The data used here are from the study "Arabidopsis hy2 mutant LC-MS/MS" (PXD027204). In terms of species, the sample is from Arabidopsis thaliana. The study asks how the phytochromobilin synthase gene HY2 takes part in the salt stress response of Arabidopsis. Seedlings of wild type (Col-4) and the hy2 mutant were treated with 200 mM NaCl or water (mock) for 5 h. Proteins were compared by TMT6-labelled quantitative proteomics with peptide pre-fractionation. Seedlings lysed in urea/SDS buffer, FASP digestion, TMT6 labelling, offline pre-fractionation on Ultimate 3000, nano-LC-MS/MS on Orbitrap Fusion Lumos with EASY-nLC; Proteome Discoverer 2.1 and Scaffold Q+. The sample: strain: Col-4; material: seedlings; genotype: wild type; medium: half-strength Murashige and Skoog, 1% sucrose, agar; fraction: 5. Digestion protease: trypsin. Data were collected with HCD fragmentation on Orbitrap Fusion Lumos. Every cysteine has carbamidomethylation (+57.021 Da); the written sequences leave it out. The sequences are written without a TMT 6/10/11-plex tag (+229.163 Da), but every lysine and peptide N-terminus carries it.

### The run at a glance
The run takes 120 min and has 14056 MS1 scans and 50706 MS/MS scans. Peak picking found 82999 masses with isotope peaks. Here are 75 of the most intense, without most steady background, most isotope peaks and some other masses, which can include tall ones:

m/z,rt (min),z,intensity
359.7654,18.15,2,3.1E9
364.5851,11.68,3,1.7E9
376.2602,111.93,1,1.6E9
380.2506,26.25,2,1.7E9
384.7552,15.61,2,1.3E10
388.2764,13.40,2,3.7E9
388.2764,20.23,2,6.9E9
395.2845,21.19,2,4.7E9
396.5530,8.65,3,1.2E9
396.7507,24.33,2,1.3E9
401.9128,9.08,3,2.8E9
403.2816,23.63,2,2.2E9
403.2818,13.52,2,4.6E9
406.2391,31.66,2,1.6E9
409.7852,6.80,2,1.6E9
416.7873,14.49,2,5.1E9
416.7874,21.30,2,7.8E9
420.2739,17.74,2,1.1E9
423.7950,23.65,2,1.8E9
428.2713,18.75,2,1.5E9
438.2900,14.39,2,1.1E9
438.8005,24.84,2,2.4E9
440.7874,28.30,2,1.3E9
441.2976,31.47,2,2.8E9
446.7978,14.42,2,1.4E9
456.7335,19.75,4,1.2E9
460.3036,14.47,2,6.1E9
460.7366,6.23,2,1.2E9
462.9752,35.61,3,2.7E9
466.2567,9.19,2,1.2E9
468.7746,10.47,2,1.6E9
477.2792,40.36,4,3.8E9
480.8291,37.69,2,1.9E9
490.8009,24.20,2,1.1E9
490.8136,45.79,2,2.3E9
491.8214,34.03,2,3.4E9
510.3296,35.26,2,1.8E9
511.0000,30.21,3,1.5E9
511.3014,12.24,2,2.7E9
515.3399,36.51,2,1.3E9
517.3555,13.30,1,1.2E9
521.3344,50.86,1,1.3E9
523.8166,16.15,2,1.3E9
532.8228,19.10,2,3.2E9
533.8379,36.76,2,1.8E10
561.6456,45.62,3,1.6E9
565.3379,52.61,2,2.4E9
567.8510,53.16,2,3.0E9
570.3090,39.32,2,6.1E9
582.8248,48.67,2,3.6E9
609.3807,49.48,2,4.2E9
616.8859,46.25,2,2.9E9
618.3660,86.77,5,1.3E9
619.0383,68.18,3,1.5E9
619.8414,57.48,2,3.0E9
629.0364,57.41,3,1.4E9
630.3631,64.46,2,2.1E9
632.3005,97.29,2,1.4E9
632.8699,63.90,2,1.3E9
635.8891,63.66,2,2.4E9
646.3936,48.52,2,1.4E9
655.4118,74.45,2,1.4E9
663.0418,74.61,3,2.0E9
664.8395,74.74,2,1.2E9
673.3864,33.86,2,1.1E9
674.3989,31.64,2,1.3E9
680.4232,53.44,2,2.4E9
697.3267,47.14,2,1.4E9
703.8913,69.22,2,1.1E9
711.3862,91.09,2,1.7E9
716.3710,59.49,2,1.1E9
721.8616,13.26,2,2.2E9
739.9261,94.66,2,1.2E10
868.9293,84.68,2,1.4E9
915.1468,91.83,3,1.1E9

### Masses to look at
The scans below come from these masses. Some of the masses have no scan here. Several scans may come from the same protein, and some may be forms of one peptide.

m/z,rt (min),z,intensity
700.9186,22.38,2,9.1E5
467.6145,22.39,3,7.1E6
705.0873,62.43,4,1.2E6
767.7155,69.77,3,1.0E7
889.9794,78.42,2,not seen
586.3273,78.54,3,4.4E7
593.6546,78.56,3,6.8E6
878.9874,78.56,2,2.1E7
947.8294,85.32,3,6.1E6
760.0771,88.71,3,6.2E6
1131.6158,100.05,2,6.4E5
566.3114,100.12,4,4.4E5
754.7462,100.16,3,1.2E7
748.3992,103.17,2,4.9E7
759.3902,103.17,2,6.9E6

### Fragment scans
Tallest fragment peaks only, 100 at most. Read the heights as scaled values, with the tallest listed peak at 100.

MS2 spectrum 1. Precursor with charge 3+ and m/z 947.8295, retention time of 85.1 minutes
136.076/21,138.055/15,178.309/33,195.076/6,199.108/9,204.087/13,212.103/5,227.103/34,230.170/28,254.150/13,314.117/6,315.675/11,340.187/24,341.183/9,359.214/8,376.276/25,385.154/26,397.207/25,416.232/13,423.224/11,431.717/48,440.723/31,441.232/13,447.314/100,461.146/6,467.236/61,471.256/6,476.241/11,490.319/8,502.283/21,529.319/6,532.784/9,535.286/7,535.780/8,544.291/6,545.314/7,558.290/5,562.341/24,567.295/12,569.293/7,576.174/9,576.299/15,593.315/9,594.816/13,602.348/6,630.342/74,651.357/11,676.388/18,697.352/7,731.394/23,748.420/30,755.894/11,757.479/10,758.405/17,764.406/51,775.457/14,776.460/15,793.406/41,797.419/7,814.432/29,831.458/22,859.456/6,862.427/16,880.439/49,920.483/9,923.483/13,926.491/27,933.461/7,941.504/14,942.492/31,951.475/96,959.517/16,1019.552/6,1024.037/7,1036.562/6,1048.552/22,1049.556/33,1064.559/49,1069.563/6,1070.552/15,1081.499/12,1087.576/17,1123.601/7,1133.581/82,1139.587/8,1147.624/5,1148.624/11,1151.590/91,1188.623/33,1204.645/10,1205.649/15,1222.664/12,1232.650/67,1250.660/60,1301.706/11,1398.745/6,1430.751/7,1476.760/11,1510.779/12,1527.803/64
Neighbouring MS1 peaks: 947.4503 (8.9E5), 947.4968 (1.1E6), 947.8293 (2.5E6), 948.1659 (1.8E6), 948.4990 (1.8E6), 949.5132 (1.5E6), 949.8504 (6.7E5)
Fragment assignments: 376.276 (y1 +K) | 447.314 (y2 +A) | 562.341 (y3 +D) | 748.420 (y4 +W) | 502.283 (b3 +GSQ) | 630.342 (b4 +Q) | 793.406 (b5 +Y) | 880.439 (b6 +S) | 951.475 (b7 +A) | 1064.559 (b8 +L) | 1151.590 (b9 +S) | 1250.660 (b10 +V) | 1476.760 (b12 +PE) | 545.314 (y3-NH3) | 731.394 (y4-NH3) | 831.458 (y5-CH4SO) | 959.517 (y6-CH4SO) | 1188.623 (y8-CH4SO) | 1301.706 (y9-CH4SO) | 1430.751 (y10-CH4SO) | 1527.803 (y11-CH4SO) | 862.427 (b6-H2O) | 933.461 (b7-H2O) | 1133.581 (b9-H2O) | 1232.650 (b10-H2O) | 602.348 (a4) | 923.483 (a7) | 1036.562 (a8) | 1123.601 (a9) | 1222.664 (a10) | 926.491 (precursor-CH4SO+++) | 199.108 (int PE-CO) | 227.103 (int PE) | 340.187 (int PEL) | 471.256 (int LQTQ) | 569.293 (int PELQT) | 697.352 (int PELQTQ) | 136.076 (Y immonium) | 230.170 (intact tag)
Ranking: {"GSQQYSALSVPELQTQM[Oxidation]WDAK": 0.65, "GSQQYSALSVPELTQQM[Oxidation]WDAK": 0.05, "none of these": 0.30}
The peaks leave doubt about the order of one residue pair.

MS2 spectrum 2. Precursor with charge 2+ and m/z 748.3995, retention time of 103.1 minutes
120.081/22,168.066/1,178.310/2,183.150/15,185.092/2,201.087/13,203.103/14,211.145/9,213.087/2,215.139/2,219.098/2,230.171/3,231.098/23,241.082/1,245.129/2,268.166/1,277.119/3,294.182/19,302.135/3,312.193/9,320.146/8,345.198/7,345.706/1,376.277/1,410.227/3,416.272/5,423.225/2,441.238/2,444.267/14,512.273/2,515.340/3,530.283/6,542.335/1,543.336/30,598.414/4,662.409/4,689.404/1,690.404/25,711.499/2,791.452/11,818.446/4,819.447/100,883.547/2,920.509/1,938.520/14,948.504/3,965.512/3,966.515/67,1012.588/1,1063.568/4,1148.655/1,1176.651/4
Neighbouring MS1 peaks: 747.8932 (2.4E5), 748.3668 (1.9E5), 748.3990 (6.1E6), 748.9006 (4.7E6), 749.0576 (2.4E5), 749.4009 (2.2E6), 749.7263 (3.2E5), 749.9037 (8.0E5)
Fragment assignments: 219.098 (y2 +EA) | 320.146 (y3 +T) | 530.283 (y5 +PI) | 345.198 (b1 +D) | 444.267 (b2 +V) | 543.336 (b3 +V) | 690.404 (b4 +F) | 819.447 (b5 +E) | 966.515 (b6 +F) | 1063.568 (b7 +P) | 1176.651 (b8 +I) | 201.087 (y2-H2O) | 302.135 (y3-H2O) | 512.273 (y5-H2O) | 948.504 (b6-H2O) | 416.272 (a2) | 515.340 (a3) | 662.409 (a4) | 791.452 (a5) | 938.520 (a6) | 1148.655 (a8) | 183.150 (int PI-CO) | 203.103 (int TE-CO) | 211.145 (int PI) | 213.087 (int TE-H2O) | 215.139 (int IT) | 231.098 (int TE) | 245.129 (int FP) | 277.119 (int FE) | 294.182 (int PIT-H2O) | 312.193 (int PIT) | 441.238 (int PITE) | 120.081 (F immonium) | 230.171 (intact tag)
Ranking: {"DVVFEFPITEA": 0.99}

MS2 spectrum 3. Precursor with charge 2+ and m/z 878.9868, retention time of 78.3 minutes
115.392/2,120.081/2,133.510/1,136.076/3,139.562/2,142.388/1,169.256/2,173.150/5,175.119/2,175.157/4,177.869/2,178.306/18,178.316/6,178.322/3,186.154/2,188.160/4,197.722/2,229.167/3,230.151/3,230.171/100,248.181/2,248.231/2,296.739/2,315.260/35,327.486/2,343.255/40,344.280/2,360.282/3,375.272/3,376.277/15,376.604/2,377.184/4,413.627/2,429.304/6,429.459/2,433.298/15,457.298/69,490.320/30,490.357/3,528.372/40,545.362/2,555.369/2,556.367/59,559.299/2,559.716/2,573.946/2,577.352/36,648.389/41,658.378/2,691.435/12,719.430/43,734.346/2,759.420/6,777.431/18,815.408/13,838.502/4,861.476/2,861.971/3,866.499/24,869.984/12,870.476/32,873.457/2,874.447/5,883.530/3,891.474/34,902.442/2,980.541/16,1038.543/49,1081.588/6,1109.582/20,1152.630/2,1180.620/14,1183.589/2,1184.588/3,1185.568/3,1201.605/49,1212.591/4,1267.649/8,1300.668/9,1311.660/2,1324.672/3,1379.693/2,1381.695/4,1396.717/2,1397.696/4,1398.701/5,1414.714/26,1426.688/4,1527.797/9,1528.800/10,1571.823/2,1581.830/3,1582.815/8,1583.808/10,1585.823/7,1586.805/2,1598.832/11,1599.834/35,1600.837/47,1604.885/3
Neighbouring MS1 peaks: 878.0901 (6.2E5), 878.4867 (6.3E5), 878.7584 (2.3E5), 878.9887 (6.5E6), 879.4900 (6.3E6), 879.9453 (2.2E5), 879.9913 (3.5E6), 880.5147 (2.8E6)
Fragment assignments: 376.277 (y1 +K) | 433.298 (y2 +G) | 490.320 (y3 +G) | 577.352 (y4 +S) | 648.389 (y5 +A) | 777.431 (y6 +E) | 891.474 (y7 +N) | 1038.543 (y8 +F) | 1201.605 (y9 +Y) | 1300.668 (y10 +V) | 1414.714 (y11 +N) | 343.255 (b1 +I) | 457.298 (b2 +N) | 556.367 (b3 +V) | 719.430 (b4 +Y) | 866.499 (b5 +F) | 980.541 (b6 +N) | 1109.582 (b7 +E) | 1180.620 (b8 +A) | 1267.649 (b9 +S) | 1324.672 (b10 +G) | 1381.695 (b11 +G) | 759.420 (y6-H2O) | 873.457 (y7-H2O) | 874.447 (y7-NH3) | 1183.589 (y9-H2O) | 1184.588 (y9-NH3) | 1396.717 (y11-H2O) | 1397.696 (y11-NH3) | 315.260 (a1) | 429.304 (a2) | 528.372 (a3) | 691.435 (a4) | 838.502 (a5) | 1081.588 (a7) | 1152.630 (a8) | 869.984 (precursor-H2O++) | 870.476 (precursor-NH3++) | 377.184 (int NVY) | 120.081 (F immonium) | 136.076 (Y immonium) | 230.171 (intact tag) | 1398.701 (y11-NH3 isotope)
Ranking: {"INVYFNEASGGK": 0.99}

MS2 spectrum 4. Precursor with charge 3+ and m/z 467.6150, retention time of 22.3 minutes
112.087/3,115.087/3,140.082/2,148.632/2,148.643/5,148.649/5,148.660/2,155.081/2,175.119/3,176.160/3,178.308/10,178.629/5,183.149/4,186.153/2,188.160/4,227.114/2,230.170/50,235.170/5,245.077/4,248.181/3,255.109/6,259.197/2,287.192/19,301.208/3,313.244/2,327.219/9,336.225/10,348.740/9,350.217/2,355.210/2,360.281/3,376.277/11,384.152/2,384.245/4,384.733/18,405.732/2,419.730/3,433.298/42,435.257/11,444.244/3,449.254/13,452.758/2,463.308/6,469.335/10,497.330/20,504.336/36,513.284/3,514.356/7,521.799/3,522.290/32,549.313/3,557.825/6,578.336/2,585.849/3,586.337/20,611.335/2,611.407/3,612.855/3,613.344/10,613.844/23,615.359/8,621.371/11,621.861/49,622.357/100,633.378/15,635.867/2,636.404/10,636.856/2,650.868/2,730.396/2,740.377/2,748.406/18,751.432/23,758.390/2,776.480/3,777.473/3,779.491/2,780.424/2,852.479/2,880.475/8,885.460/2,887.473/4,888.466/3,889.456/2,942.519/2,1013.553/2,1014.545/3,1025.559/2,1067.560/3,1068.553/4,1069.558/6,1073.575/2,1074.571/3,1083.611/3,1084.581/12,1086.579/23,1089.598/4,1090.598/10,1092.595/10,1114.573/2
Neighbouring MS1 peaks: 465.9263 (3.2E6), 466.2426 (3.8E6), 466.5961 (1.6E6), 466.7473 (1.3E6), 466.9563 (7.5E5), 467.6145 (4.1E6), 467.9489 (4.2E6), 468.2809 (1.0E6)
Fragment assignments: 376.277 (y1 +K) | 433.298 (y2 +G) | 504.336 (y3 +A) | 633.378 (y4 +E) | 748.406 (y5 +D) | 452.758 (y6++ +R) | 557.825 (y8++ +PI) | 287.192 (b1 +G) | 384.245 (b2 +P) | 497.330 (b3 +I) | 327.219 (b4++ +R) | 384.733 (b5++ +D) | 449.254 (b6++ +E) | 1025.559 (b8 +AG) | 513.284 (b8++) | 730.396 (y5-H2O) | 887.473 (y6-NH3) | 444.244 (y6-NH3++) | 549.313 (y8-NH3++) | 636.404 (b4-NH3) | 751.432 (b5-NH3) | 880.475 (b6-NH3) | 259.197 (a1) | 469.335 (a3) | 112.087 (R-NH3 immonium) | 230.170 (intact tag)
Ranking: {"GPIRDEAGK": 0.99}

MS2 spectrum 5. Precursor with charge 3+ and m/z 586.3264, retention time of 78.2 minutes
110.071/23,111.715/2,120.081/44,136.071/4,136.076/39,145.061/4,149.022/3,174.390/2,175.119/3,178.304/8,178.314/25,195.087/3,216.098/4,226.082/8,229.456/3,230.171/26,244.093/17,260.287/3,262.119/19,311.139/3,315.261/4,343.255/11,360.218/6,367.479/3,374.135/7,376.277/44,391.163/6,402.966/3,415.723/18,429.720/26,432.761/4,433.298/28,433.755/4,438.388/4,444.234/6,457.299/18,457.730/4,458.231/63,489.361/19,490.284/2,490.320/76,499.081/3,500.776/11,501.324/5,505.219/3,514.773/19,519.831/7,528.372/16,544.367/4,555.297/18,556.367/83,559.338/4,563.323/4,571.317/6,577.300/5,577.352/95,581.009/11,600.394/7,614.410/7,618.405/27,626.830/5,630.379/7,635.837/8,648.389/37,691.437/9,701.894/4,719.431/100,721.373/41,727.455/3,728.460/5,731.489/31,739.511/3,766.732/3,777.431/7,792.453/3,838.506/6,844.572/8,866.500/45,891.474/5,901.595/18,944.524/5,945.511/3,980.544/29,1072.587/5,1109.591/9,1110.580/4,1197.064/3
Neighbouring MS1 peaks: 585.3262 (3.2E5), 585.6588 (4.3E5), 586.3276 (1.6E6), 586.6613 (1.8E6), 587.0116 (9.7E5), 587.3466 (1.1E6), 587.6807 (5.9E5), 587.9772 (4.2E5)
Same neutral mass as scan 3, in a different charge state and at about the same time. Shared peaks include scan 3's b7, y1, y2, y3, y4, y5, y6 and y7.
Fragment assignments: 376.277 (y1 +K) | 433.298 (y2 +G) | 490.320 (y3 +G) | 577.352 (y4 +S) | 648.389 (y5 +A) | 777.431 (y6 +E) | 891.474 (y7 +N) | 343.255 (b1 +I) | 457.299 (b2 +N) | 556.367 (b3 +V) | 719.431 (b4 +Y) | 866.500 (b5 +F) | 980.544 (b6 +N) | 1109.591 (b7 +E) | 559.338 (y4-H2O) | 630.379 (y5-H2O) | 315.261 (a1) | 528.372 (a3) | 691.437 (a4) | 838.506 (a5) | 145.061 (int SG) | 216.098 (int ASG) | 226.082 (int NE-H2O) | 244.093 (int NE) | 262.119 (int FN) | 311.139 (int YF) | 391.163 (int FNE) | 120.081 (F immonium) | 136.076 (Y immonium) | 230.171 (intact tag)
Ranking: {"INVYFNEASGGK": 0.99}
Likely interfering peptide: EASFGHGLLEIK [z=3] - 489.361 (y2) | 618.405 (y3) | 721.373 (b5) | 731.489 (y4) | 844.572 (y5) | 901.595 (y6)

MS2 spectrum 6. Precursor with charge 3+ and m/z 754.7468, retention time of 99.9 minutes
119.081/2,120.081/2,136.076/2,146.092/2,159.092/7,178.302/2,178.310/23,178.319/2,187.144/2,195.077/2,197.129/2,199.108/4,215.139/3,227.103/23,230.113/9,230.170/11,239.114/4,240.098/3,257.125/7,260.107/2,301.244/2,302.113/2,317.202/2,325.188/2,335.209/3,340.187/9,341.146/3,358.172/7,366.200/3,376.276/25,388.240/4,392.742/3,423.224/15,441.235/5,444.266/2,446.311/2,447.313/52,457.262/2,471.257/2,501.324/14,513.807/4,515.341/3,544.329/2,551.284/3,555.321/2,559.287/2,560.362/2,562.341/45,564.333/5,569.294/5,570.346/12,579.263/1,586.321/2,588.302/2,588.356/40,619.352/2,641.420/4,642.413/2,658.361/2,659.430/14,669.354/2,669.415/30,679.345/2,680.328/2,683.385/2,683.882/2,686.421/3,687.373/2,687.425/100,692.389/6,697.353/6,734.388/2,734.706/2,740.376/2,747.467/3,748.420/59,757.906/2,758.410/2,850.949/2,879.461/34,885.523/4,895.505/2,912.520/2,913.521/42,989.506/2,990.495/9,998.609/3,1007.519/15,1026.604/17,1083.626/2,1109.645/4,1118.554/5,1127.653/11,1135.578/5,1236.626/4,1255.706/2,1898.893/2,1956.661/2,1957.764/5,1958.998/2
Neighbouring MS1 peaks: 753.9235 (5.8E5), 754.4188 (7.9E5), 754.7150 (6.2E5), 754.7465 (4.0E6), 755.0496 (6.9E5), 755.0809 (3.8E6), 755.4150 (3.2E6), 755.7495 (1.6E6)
Fragment assignments: 376.276 (y1 +K) | 447.313 (y2 +A) | 562.341 (y3 +D) | 748.420 (y4 +W) | 879.461 (y5 +M) | 1007.519 (y6 +Q) | 1135.578 (y7 +Q) | 1236.626 (y8 +T) | 317.202 (b1 +S) | 388.240 (b2 +A) | 501.324 (b3 +L) | 588.356 (b4 +S) | 687.425 (b5 +V) | 913.521 (b7 +PE) | 1026.604 (b8 +L) | 1127.653 (b9 +T) | 1255.706 (b10 +Q) | 544.329 (y3-H2O) | 366.200 (y4-NH3++) | 989.506 (y6-H2O) | 990.495 (y6-NH3) | 1118.554 (y7-NH3) | 559.287 (y7-H2O++) | 570.346 (b4-H2O) | 669.415 (b5-H2O) | 895.505 (b7-H2O) | 1109.645 (b9-H2O) | 560.362 (a4) | 659.430 (a5) | 885.523 (a7) | 998.609 (a8) | 187.144 (int LT-CO) | 197.129 (int VP) | 199.108 (int PE-CO) | 215.139 (int LT) | 227.103 (int PE) | 230.113 (int TQ) | 257.125 (int QQ) | 260.107 (int QM) | 302.113 (int WD) | 340.187 (int PEL) | 358.172 (int TQQ) | 441.235 (int PELT) | 471.257 (int LTQQ) | 569.294 (int PELTQ) | 697.353 (int PELTQQ) | 159.092 (W immonium) | 230.170 (intact tag)
Ranking: {"SALSVPELTQQMWDAK": 0.99}

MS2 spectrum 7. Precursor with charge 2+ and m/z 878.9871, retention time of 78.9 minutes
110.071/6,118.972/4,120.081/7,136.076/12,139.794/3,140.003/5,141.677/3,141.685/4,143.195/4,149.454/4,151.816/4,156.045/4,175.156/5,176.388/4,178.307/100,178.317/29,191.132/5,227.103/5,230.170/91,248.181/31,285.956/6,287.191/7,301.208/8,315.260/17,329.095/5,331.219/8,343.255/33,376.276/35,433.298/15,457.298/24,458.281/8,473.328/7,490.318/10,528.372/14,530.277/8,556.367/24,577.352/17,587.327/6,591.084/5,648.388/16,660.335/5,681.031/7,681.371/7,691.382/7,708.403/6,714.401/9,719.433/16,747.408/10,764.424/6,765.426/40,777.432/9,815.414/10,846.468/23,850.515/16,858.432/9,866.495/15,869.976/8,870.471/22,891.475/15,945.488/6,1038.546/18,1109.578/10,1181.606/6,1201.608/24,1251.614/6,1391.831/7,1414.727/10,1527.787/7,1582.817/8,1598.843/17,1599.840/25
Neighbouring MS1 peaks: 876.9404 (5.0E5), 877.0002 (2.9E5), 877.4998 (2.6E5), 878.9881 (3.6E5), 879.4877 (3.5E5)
The same precursor as scan 3. The peaks in common include scan 3's y3, y4, y5, y6, y7, y8, y9 and y11.
Fragment assignments: 376.276 (y1 +K) | 433.298 (y2 +G) | 490.318 (y3 +G) | 577.352 (y4 +S) | 648.388 (y5 +A) | 777.432 (y6 +E) | 891.475 (y7 +N) | 1038.546 (y8 +F) | 1201.608 (y9 +Y) | 1414.727 (y11 +NV) | 343.255 (b1 +I) | 457.298 (b2 +N) | 556.367 (b3 +V) | 719.433 (b4 +Y) | 866.495 (b5 +F) | 1109.578 (b7 +NE) | 315.260 (a1) | 528.372 (a3) | 869.976 (precursor-H2O++) | 870.471 (precursor-NH3++) | 120.081 (F immonium) | 136.076 (Y immonium) | 230.170 (intact tag)
Ranking: {"INVYFNEASGGK": 0.99}

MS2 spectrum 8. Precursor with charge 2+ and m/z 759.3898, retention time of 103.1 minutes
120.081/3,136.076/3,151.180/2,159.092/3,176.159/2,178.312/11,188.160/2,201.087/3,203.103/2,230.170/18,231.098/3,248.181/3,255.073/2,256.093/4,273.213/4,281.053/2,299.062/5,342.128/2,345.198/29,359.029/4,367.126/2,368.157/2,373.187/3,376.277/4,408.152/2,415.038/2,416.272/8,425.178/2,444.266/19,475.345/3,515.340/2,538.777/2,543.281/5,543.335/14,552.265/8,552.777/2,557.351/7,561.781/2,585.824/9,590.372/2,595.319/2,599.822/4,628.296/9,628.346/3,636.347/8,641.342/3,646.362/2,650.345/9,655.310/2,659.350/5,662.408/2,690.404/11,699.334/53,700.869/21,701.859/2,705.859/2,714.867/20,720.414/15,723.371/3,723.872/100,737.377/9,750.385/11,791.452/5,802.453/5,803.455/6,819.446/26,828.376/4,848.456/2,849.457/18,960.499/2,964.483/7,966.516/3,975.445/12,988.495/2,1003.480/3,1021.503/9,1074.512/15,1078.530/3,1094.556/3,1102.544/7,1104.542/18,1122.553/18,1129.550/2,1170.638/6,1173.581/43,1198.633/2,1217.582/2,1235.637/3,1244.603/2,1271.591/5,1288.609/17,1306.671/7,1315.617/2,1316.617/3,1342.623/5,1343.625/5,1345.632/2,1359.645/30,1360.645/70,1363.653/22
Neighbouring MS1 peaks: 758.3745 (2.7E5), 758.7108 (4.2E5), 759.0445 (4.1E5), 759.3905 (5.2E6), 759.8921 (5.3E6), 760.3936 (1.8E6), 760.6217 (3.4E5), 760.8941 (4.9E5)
Relative to scan 2, the neutral mass is about 21.98 Da heavier. Recurring here: that scan's b1, b2, b3, b4, b5 and b6. Shifted by that mass: scan 2's y3 to 342.128, y5 to 552.265.
Fragment assignments: 342.128 (y3 +TE[Cation:Na]A) | 552.265 (y5 +PI) | 699.334 (y6 +F) | 828.376 (y7 +E) | 975.445 (y8 +F) | 1074.512 (y9 +V) | 1173.581 (y10 +V) | 345.198 (b1 +D) | 444.266 (b2 +V) | 543.335 (b3 +V) | 690.404 (b4 +F) | 819.446 (b5 +E) | 966.516 (b6 +F) | 416.272 (a2) | 515.340 (a3) | 662.408 (a4) | 791.452 (a5) | 750.385 (precursor-H2O++) | 120.081 (F immonium) | 230.170 (intact tag)
Ranking: {"DVVFEFPITEA with a sodium ion in place of a proton (+21.982 Da) (unlocalised)": 0.90}

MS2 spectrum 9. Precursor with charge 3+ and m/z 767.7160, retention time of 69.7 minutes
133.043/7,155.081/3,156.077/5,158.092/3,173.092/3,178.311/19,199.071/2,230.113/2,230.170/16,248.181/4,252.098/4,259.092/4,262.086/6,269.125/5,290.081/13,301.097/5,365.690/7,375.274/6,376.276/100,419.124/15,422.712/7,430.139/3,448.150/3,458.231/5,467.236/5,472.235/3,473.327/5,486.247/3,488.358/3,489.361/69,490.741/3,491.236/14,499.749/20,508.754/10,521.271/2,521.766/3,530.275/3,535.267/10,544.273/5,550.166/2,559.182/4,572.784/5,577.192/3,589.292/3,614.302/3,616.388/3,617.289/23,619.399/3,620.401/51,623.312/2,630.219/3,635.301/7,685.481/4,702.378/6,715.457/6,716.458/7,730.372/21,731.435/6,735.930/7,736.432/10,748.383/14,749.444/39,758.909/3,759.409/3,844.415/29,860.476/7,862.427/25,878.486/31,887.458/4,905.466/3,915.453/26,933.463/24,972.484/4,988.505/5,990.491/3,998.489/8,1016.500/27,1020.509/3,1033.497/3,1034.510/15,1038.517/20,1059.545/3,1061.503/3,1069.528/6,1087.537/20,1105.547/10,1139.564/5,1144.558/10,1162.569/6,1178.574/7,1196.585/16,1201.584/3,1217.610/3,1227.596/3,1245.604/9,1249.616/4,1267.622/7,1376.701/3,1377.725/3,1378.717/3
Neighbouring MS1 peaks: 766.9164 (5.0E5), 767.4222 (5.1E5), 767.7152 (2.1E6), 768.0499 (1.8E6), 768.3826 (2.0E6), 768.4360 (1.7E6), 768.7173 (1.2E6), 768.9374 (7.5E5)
Fragment assignments: no assignments
Ranking: no confident match

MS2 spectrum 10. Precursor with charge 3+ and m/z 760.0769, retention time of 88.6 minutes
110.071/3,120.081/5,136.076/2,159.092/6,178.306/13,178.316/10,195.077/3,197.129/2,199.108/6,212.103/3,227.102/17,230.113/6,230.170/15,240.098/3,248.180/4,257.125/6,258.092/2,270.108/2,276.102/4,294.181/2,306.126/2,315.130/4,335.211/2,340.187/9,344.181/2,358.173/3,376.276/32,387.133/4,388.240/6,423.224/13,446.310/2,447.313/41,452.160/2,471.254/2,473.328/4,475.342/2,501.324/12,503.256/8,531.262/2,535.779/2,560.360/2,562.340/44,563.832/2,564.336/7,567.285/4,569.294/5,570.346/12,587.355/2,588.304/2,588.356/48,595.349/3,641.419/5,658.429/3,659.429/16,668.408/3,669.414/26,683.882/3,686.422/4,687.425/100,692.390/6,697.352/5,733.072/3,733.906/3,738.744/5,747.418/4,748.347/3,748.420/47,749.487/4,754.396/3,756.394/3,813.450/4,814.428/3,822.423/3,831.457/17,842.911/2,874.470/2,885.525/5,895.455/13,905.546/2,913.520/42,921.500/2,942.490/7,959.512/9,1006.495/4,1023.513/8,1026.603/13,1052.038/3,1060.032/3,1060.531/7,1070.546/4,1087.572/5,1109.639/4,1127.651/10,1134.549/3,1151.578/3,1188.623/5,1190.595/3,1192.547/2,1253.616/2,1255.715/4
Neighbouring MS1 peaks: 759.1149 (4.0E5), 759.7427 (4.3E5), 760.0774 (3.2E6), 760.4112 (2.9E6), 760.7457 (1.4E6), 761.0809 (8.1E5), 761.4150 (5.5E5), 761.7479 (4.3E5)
Relative to scan 6, this peptide measures about 15.99 Da heavier. The peaks in common include that scan's b7, b8, b9, b10, y1, y2, y3 and y4. Shifted by that mass: that scan's y5 to 895.455, y6 to 1023.513, y7 to 1151.578.
Fragment assignments: 376.276 (y1 +K) | 447.313 (y2 +A) | 562.340 (y3 +D) | 748.420 (y4 +W) | 895.455 (y5 +M[Oxidation]) | 1023.513 (y6 +Q) | 1151.578 (y7 +Q) | 388.240 (b2 +SA) | 501.324 (b3 +L) | 588.356 (b4 +S) | 687.425 (b5 +V) | 913.520 (b7 +PE) | 1026.603 (b8 +L) | 1127.651 (b9 +T) | 1255.715 (b10 +Q) | 831.457 (y5-CH4SO) | 959.512 (y6-CH4SO) | 1006.495 (y6-NH3) | 503.256 (y6-H2O++) | 1087.572 (y7-CH4SO) | 1134.549 (y7-NH3) | 567.285 (y7-H2O++) | 1188.623 (y8-CH4SO) | 570.346 (b4-H2O) | 669.414 (b5-H2O) | 1109.639 (b9-H2O) | 473.328 (a3) | 560.360 (a4) | 659.429 (a5) | 885.525 (a7) | 738.744 (precursor-CH4SO+++) | 754.396 (precursor-NH3+++) | 197.129 (int VP) | 199.108 (int PE-CO) | 212.103 (int TQ-H2O) | 227.102 (int PE) | 230.113 (int TQ) | 257.125 (int QQ) | 276.102 (int QM[Oxidation]) | 340.187 (int PEL) | 344.181 (int ELT) | 358.173 (int TQQ) | 471.254 (int LTQQ) | 569.294 (int PELTQ) | 697.352 (int PELTQQ) | 159.092 (W immonium) | 230.170 (intact tag)
Ranking: {"SALSVPELTQQM[Oxidation]WDAK": 0.99}

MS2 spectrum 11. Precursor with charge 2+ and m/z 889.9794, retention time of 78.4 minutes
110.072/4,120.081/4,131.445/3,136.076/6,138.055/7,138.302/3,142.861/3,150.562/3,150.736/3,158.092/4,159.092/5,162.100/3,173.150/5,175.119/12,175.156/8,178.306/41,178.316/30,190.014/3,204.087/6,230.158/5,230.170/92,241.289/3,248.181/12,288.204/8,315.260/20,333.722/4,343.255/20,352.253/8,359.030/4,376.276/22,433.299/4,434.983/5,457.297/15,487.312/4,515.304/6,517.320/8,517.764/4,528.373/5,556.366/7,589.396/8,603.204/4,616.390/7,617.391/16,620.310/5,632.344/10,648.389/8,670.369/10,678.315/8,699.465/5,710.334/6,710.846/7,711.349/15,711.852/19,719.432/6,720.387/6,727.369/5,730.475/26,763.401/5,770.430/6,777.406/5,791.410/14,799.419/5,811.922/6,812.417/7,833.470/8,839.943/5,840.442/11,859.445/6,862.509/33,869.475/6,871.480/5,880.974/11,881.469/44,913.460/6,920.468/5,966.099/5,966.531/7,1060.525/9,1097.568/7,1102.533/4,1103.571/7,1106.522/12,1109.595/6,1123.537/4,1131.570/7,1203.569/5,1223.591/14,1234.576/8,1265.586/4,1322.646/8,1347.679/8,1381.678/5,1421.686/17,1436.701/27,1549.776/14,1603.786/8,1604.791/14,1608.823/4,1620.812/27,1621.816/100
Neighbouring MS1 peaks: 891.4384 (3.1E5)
Relative to scan 7, the neutral mass is about 21.98 Da heavier. Shared peaks include that scan's b1, b2, b3, b4, y1, y2 and y5. Shifted by that mass: that scan's b7 to 1131.570, y6 to 799.419, y7 to 913.460, y8 to 1060.525, y9 to 1223.591.
Fragment assignments: 376.276 (y1 +K) | 433.299 (y2 +G) | 648.389 (y5 +ASG) | 799.419 (y6 +E[Cation:Na]) | 913.460 (y7 +N) | 1060.525 (y8 +F) | 1223.591 (y9 +Y) | 1322.646 (y10 +V) | 1436.701 (y11 +N) | 343.255 (b1 +I) | 457.297 (b2 +N) | 556.366 (b3 +V) | 719.432 (b4 +Y) | 1131.570 (b7 +FNE[Cation:Na]) | 710.334 (y11-NH3++) | 315.260 (a1) | 528.373 (a3) | 1103.571 (a7) | 880.974 (precursor-H2O++) | 881.469 (precursor-NH3++) | 120.081 (F immonium) | 136.076 (Y immonium) | 230.170 (intact tag)
Ranking: {"INVYFNEASGGK with a sodium ion in place of a proton (+21.982 Da); the site is not settled": 0.90}

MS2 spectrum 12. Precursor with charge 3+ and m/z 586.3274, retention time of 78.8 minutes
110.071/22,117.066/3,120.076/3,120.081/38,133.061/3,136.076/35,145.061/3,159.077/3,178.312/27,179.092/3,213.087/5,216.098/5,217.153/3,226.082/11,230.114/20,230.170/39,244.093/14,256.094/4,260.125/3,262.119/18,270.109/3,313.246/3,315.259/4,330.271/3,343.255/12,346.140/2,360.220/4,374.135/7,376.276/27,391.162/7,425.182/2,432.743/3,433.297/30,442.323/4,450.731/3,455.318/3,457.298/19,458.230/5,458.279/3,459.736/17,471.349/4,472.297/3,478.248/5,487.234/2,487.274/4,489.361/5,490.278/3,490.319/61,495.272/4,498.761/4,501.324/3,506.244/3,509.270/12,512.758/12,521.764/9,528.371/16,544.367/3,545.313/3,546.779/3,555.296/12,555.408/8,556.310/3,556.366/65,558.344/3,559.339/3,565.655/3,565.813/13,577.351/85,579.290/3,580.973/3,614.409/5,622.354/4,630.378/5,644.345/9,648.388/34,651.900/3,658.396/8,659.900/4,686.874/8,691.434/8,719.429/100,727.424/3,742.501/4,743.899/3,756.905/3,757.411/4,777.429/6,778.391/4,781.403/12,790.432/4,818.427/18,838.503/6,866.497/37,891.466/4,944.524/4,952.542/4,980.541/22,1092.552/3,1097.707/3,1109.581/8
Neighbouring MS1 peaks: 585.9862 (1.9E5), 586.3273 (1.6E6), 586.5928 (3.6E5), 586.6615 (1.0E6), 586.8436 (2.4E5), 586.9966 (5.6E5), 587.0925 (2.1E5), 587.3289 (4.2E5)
The same neutral mass as scan 7, in a different charge state and at about the same time. The peaks in common include scan 7's b7, y1, y2, y3, y4, y5, y6 and y7.
Fragment assignments: 376.276 (y1 +K) | 433.297 (y2 +G) | 217.153 (y2++) | 490.319 (y3 +G) | 577.351 (y4 +S) | 648.388 (y5 +A) | 777.429 (y6 +E) | 891.466 (y7 +N) | 343.255 (b1 +I) | 457.298 (b2 +N) | 556.366 (b3 +V) | 719.429 (b4 +Y) | 866.497 (b5 +F) | 980.541 (b6 +N) | 1109.581 (b7 +E) | 559.339 (y4-H2O) | 630.378 (y5-H2O) | 1092.552 (b7-NH3) | 315.259 (a1) | 528.371 (a3) | 691.434 (a4) | 838.503 (a5) | 952.542 (a6) | 117.066 (int SG-CO) | 145.061 (int SG) | 159.077 (int AS) | 216.098 (int ASG) | 226.082 (int NE-H2O) | 244.093 (int NE) | 262.119 (int FN) | 391.162 (int FNE) | 425.182 (int YFN) | 120.081 (F immonium) | 136.076 (Y immonium) | 230.170 (intact tag)
Ranking: {"INVYFNEASGGK": 0.99}

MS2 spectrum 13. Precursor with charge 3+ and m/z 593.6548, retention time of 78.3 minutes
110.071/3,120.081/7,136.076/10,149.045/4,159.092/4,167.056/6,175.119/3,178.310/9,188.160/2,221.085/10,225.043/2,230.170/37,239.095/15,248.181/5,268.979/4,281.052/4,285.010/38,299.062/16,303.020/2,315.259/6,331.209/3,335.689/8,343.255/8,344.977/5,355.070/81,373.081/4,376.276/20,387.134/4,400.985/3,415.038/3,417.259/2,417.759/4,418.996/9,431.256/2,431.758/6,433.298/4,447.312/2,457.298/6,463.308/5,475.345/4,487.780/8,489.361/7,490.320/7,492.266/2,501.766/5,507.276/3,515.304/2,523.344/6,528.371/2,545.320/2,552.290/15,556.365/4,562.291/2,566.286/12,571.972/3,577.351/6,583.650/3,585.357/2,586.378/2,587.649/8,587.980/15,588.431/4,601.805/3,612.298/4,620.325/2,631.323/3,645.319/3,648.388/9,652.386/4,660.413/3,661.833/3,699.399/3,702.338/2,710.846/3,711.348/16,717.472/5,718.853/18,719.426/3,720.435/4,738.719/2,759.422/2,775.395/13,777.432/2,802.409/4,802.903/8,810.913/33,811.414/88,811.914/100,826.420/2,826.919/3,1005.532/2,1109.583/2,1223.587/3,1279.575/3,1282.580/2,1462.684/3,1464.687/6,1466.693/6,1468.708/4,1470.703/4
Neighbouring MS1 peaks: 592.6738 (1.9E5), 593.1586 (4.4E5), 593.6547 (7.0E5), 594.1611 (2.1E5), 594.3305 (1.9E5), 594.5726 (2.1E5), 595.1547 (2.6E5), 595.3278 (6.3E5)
The same neutral mass as scan 11, at another charge and at about the same time. Recurring here: that scan's b1, b2, b3, b4, y1, y2, y5 and y9.
Fragment assignments: 376.276 (y1 +K) | 433.298 (y2 +G) | 490.320 (y3 +G) | 577.351 (y4 +S) | 648.388 (y5 +A) | 1223.587 (y9) | 612.298 (y9++) | 661.833 (y10++ +V) | 718.853 (y11++ +N) | 343.255 (b1 +I) | 457.298 (b2 +N) | 556.365 (b3 +V) | 719.426 (b4 +Y) | 315.259 (a1) | 528.371 (a3) | 587.649 (precursor-H2O+++) | 587.980 (precursor-NH3+++) | 120.081 (F immonium) | 136.076 (Y immonium) | 230.170 (intact tag)
Ranking: {"INVYFNEASGGK with a sodium ion in place of a proton (+21.982 Da) (unlocalised)": 0.75, "none of these": 0.25}

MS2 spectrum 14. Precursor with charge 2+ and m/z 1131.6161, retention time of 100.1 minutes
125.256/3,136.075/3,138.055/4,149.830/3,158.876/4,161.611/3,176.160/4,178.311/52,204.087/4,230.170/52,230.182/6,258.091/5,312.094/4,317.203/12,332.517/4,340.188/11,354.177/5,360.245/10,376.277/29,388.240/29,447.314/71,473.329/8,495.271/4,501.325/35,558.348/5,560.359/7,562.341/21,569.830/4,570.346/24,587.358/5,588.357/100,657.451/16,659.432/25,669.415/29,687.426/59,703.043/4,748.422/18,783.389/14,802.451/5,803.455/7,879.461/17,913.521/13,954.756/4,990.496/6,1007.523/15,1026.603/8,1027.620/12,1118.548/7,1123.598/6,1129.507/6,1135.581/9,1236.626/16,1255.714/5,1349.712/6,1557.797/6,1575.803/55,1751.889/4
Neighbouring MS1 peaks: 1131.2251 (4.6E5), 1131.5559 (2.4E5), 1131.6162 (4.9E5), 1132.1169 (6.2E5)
Same neutral mass as scan 6, at another charge and at about the same time. Shared peaks include scan 6's y1, y2, y3, y4, y5, y6, y7 and y8.
Fragment assignments: 376.277 (y1 +K) | 447.314 (y2 +A) | 562.341 (y3 +D) | 748.422 (y4 +W) | 879.461 (y5 +M) | 1007.523 (y6 +Q) | 1135.581 (y7 +Q) | 1236.626 (y8 +T) | 1349.712 (y9 +L) | 1575.803 (y11 +PE) | 317.203 (b1 +S) | 388.240 (b2 +A) | 501.325 (b3 +L) | 588.357 (b4 +S) | 687.426 (b5 +V) | 913.521 (b7 +PE) | 1026.603 (b8 +L) | 1255.714 (b10 +TQ) | 990.496 (y6-NH3) | 1118.548 (y7-NH3) | 1557.797 (y11-H2O) | 570.346 (b4-H2O) | 669.415 (b5-H2O) | 360.245 (a2) | 473.329 (a3) | 560.359 (a4) | 659.432 (a5) | 340.188 (int PEL) | 230.170 (intact tag)
Ranking: {"SALSVPELTQQMWDAK": 0.99}

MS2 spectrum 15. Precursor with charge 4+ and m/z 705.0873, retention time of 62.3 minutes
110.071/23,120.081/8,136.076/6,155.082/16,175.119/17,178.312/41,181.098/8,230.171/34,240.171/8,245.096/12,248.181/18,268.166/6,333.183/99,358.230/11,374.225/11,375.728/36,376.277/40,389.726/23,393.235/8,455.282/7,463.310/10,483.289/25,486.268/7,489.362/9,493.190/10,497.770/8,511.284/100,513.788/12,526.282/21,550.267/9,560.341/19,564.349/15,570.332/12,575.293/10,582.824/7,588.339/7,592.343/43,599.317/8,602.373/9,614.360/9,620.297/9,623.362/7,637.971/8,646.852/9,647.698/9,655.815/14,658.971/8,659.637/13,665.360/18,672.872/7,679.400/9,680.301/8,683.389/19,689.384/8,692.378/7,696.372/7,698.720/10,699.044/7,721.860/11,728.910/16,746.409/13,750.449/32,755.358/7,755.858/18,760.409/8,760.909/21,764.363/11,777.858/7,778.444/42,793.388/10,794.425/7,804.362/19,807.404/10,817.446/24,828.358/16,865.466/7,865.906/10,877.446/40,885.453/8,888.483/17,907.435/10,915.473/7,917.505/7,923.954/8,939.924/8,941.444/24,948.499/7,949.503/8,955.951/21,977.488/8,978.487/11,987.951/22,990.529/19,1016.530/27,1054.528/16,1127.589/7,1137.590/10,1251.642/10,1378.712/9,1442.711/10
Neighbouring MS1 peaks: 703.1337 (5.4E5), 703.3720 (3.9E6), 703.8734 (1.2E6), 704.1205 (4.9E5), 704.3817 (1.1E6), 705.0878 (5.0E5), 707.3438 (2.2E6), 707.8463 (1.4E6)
Fragment assignments: no assignments
Ranking: no confident match

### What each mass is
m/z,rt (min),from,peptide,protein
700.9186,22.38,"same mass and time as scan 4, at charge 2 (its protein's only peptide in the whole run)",GPIRDEAGK,XXT5 (rests on one peptide)
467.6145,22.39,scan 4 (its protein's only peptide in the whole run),GPIRDEAGK,XXT5 (rests on one peptide)
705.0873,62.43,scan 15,no label,-
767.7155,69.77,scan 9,no label,-
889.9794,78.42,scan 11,INVYFNEASGGK + a sodium ion in place of a proton (+21.982 Da) (site open),TUBB9
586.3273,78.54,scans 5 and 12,INVYFNEASGGK,TUBB9
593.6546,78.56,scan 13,"INVYFNEASGGK, carrying a sodium ion in place of a proton (+21.982 Da) at an undetermined site (uncertain)","TUBB9, if the peptide is right"
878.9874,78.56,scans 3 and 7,INVYFNEASGGK,TUBB9
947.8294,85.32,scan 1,GSQQYSALSVPELQTQM[Oxidation]WDAK (uncertain),-
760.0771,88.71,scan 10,SALSVPELTQQM[Oxidation]WDAK,TUBB9 (or a close relative)
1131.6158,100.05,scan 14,SALSVPELTQQMWDAK,TUBB9 (or a close relative)
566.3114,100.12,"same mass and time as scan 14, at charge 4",SALSVPELTQQMWDAK,TUBB9 (or a close relative)
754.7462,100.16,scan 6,SALSVPELTQQMWDAK,TUBB9 (or a close relative)
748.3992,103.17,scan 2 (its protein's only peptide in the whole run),DVVFEFPITEA,RPS7A (rests on one peptide)
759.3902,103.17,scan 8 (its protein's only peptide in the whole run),DVVFEFPITEA with a sodium ion in place of a proton (+21.982 Da); the site is not settled,RPS7A (rests on one peptide)

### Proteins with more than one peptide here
- Scans 3, 5, 6, 7, 10, 11, 12 and 14: 2 peptides of Tubulin beta-9 chain (TUBB9, P29517). These scans cover residues 47-58 and 282-297 of its 444 residues. 1 of the peptides could also come from a close relative. Scan 13 may belong here too.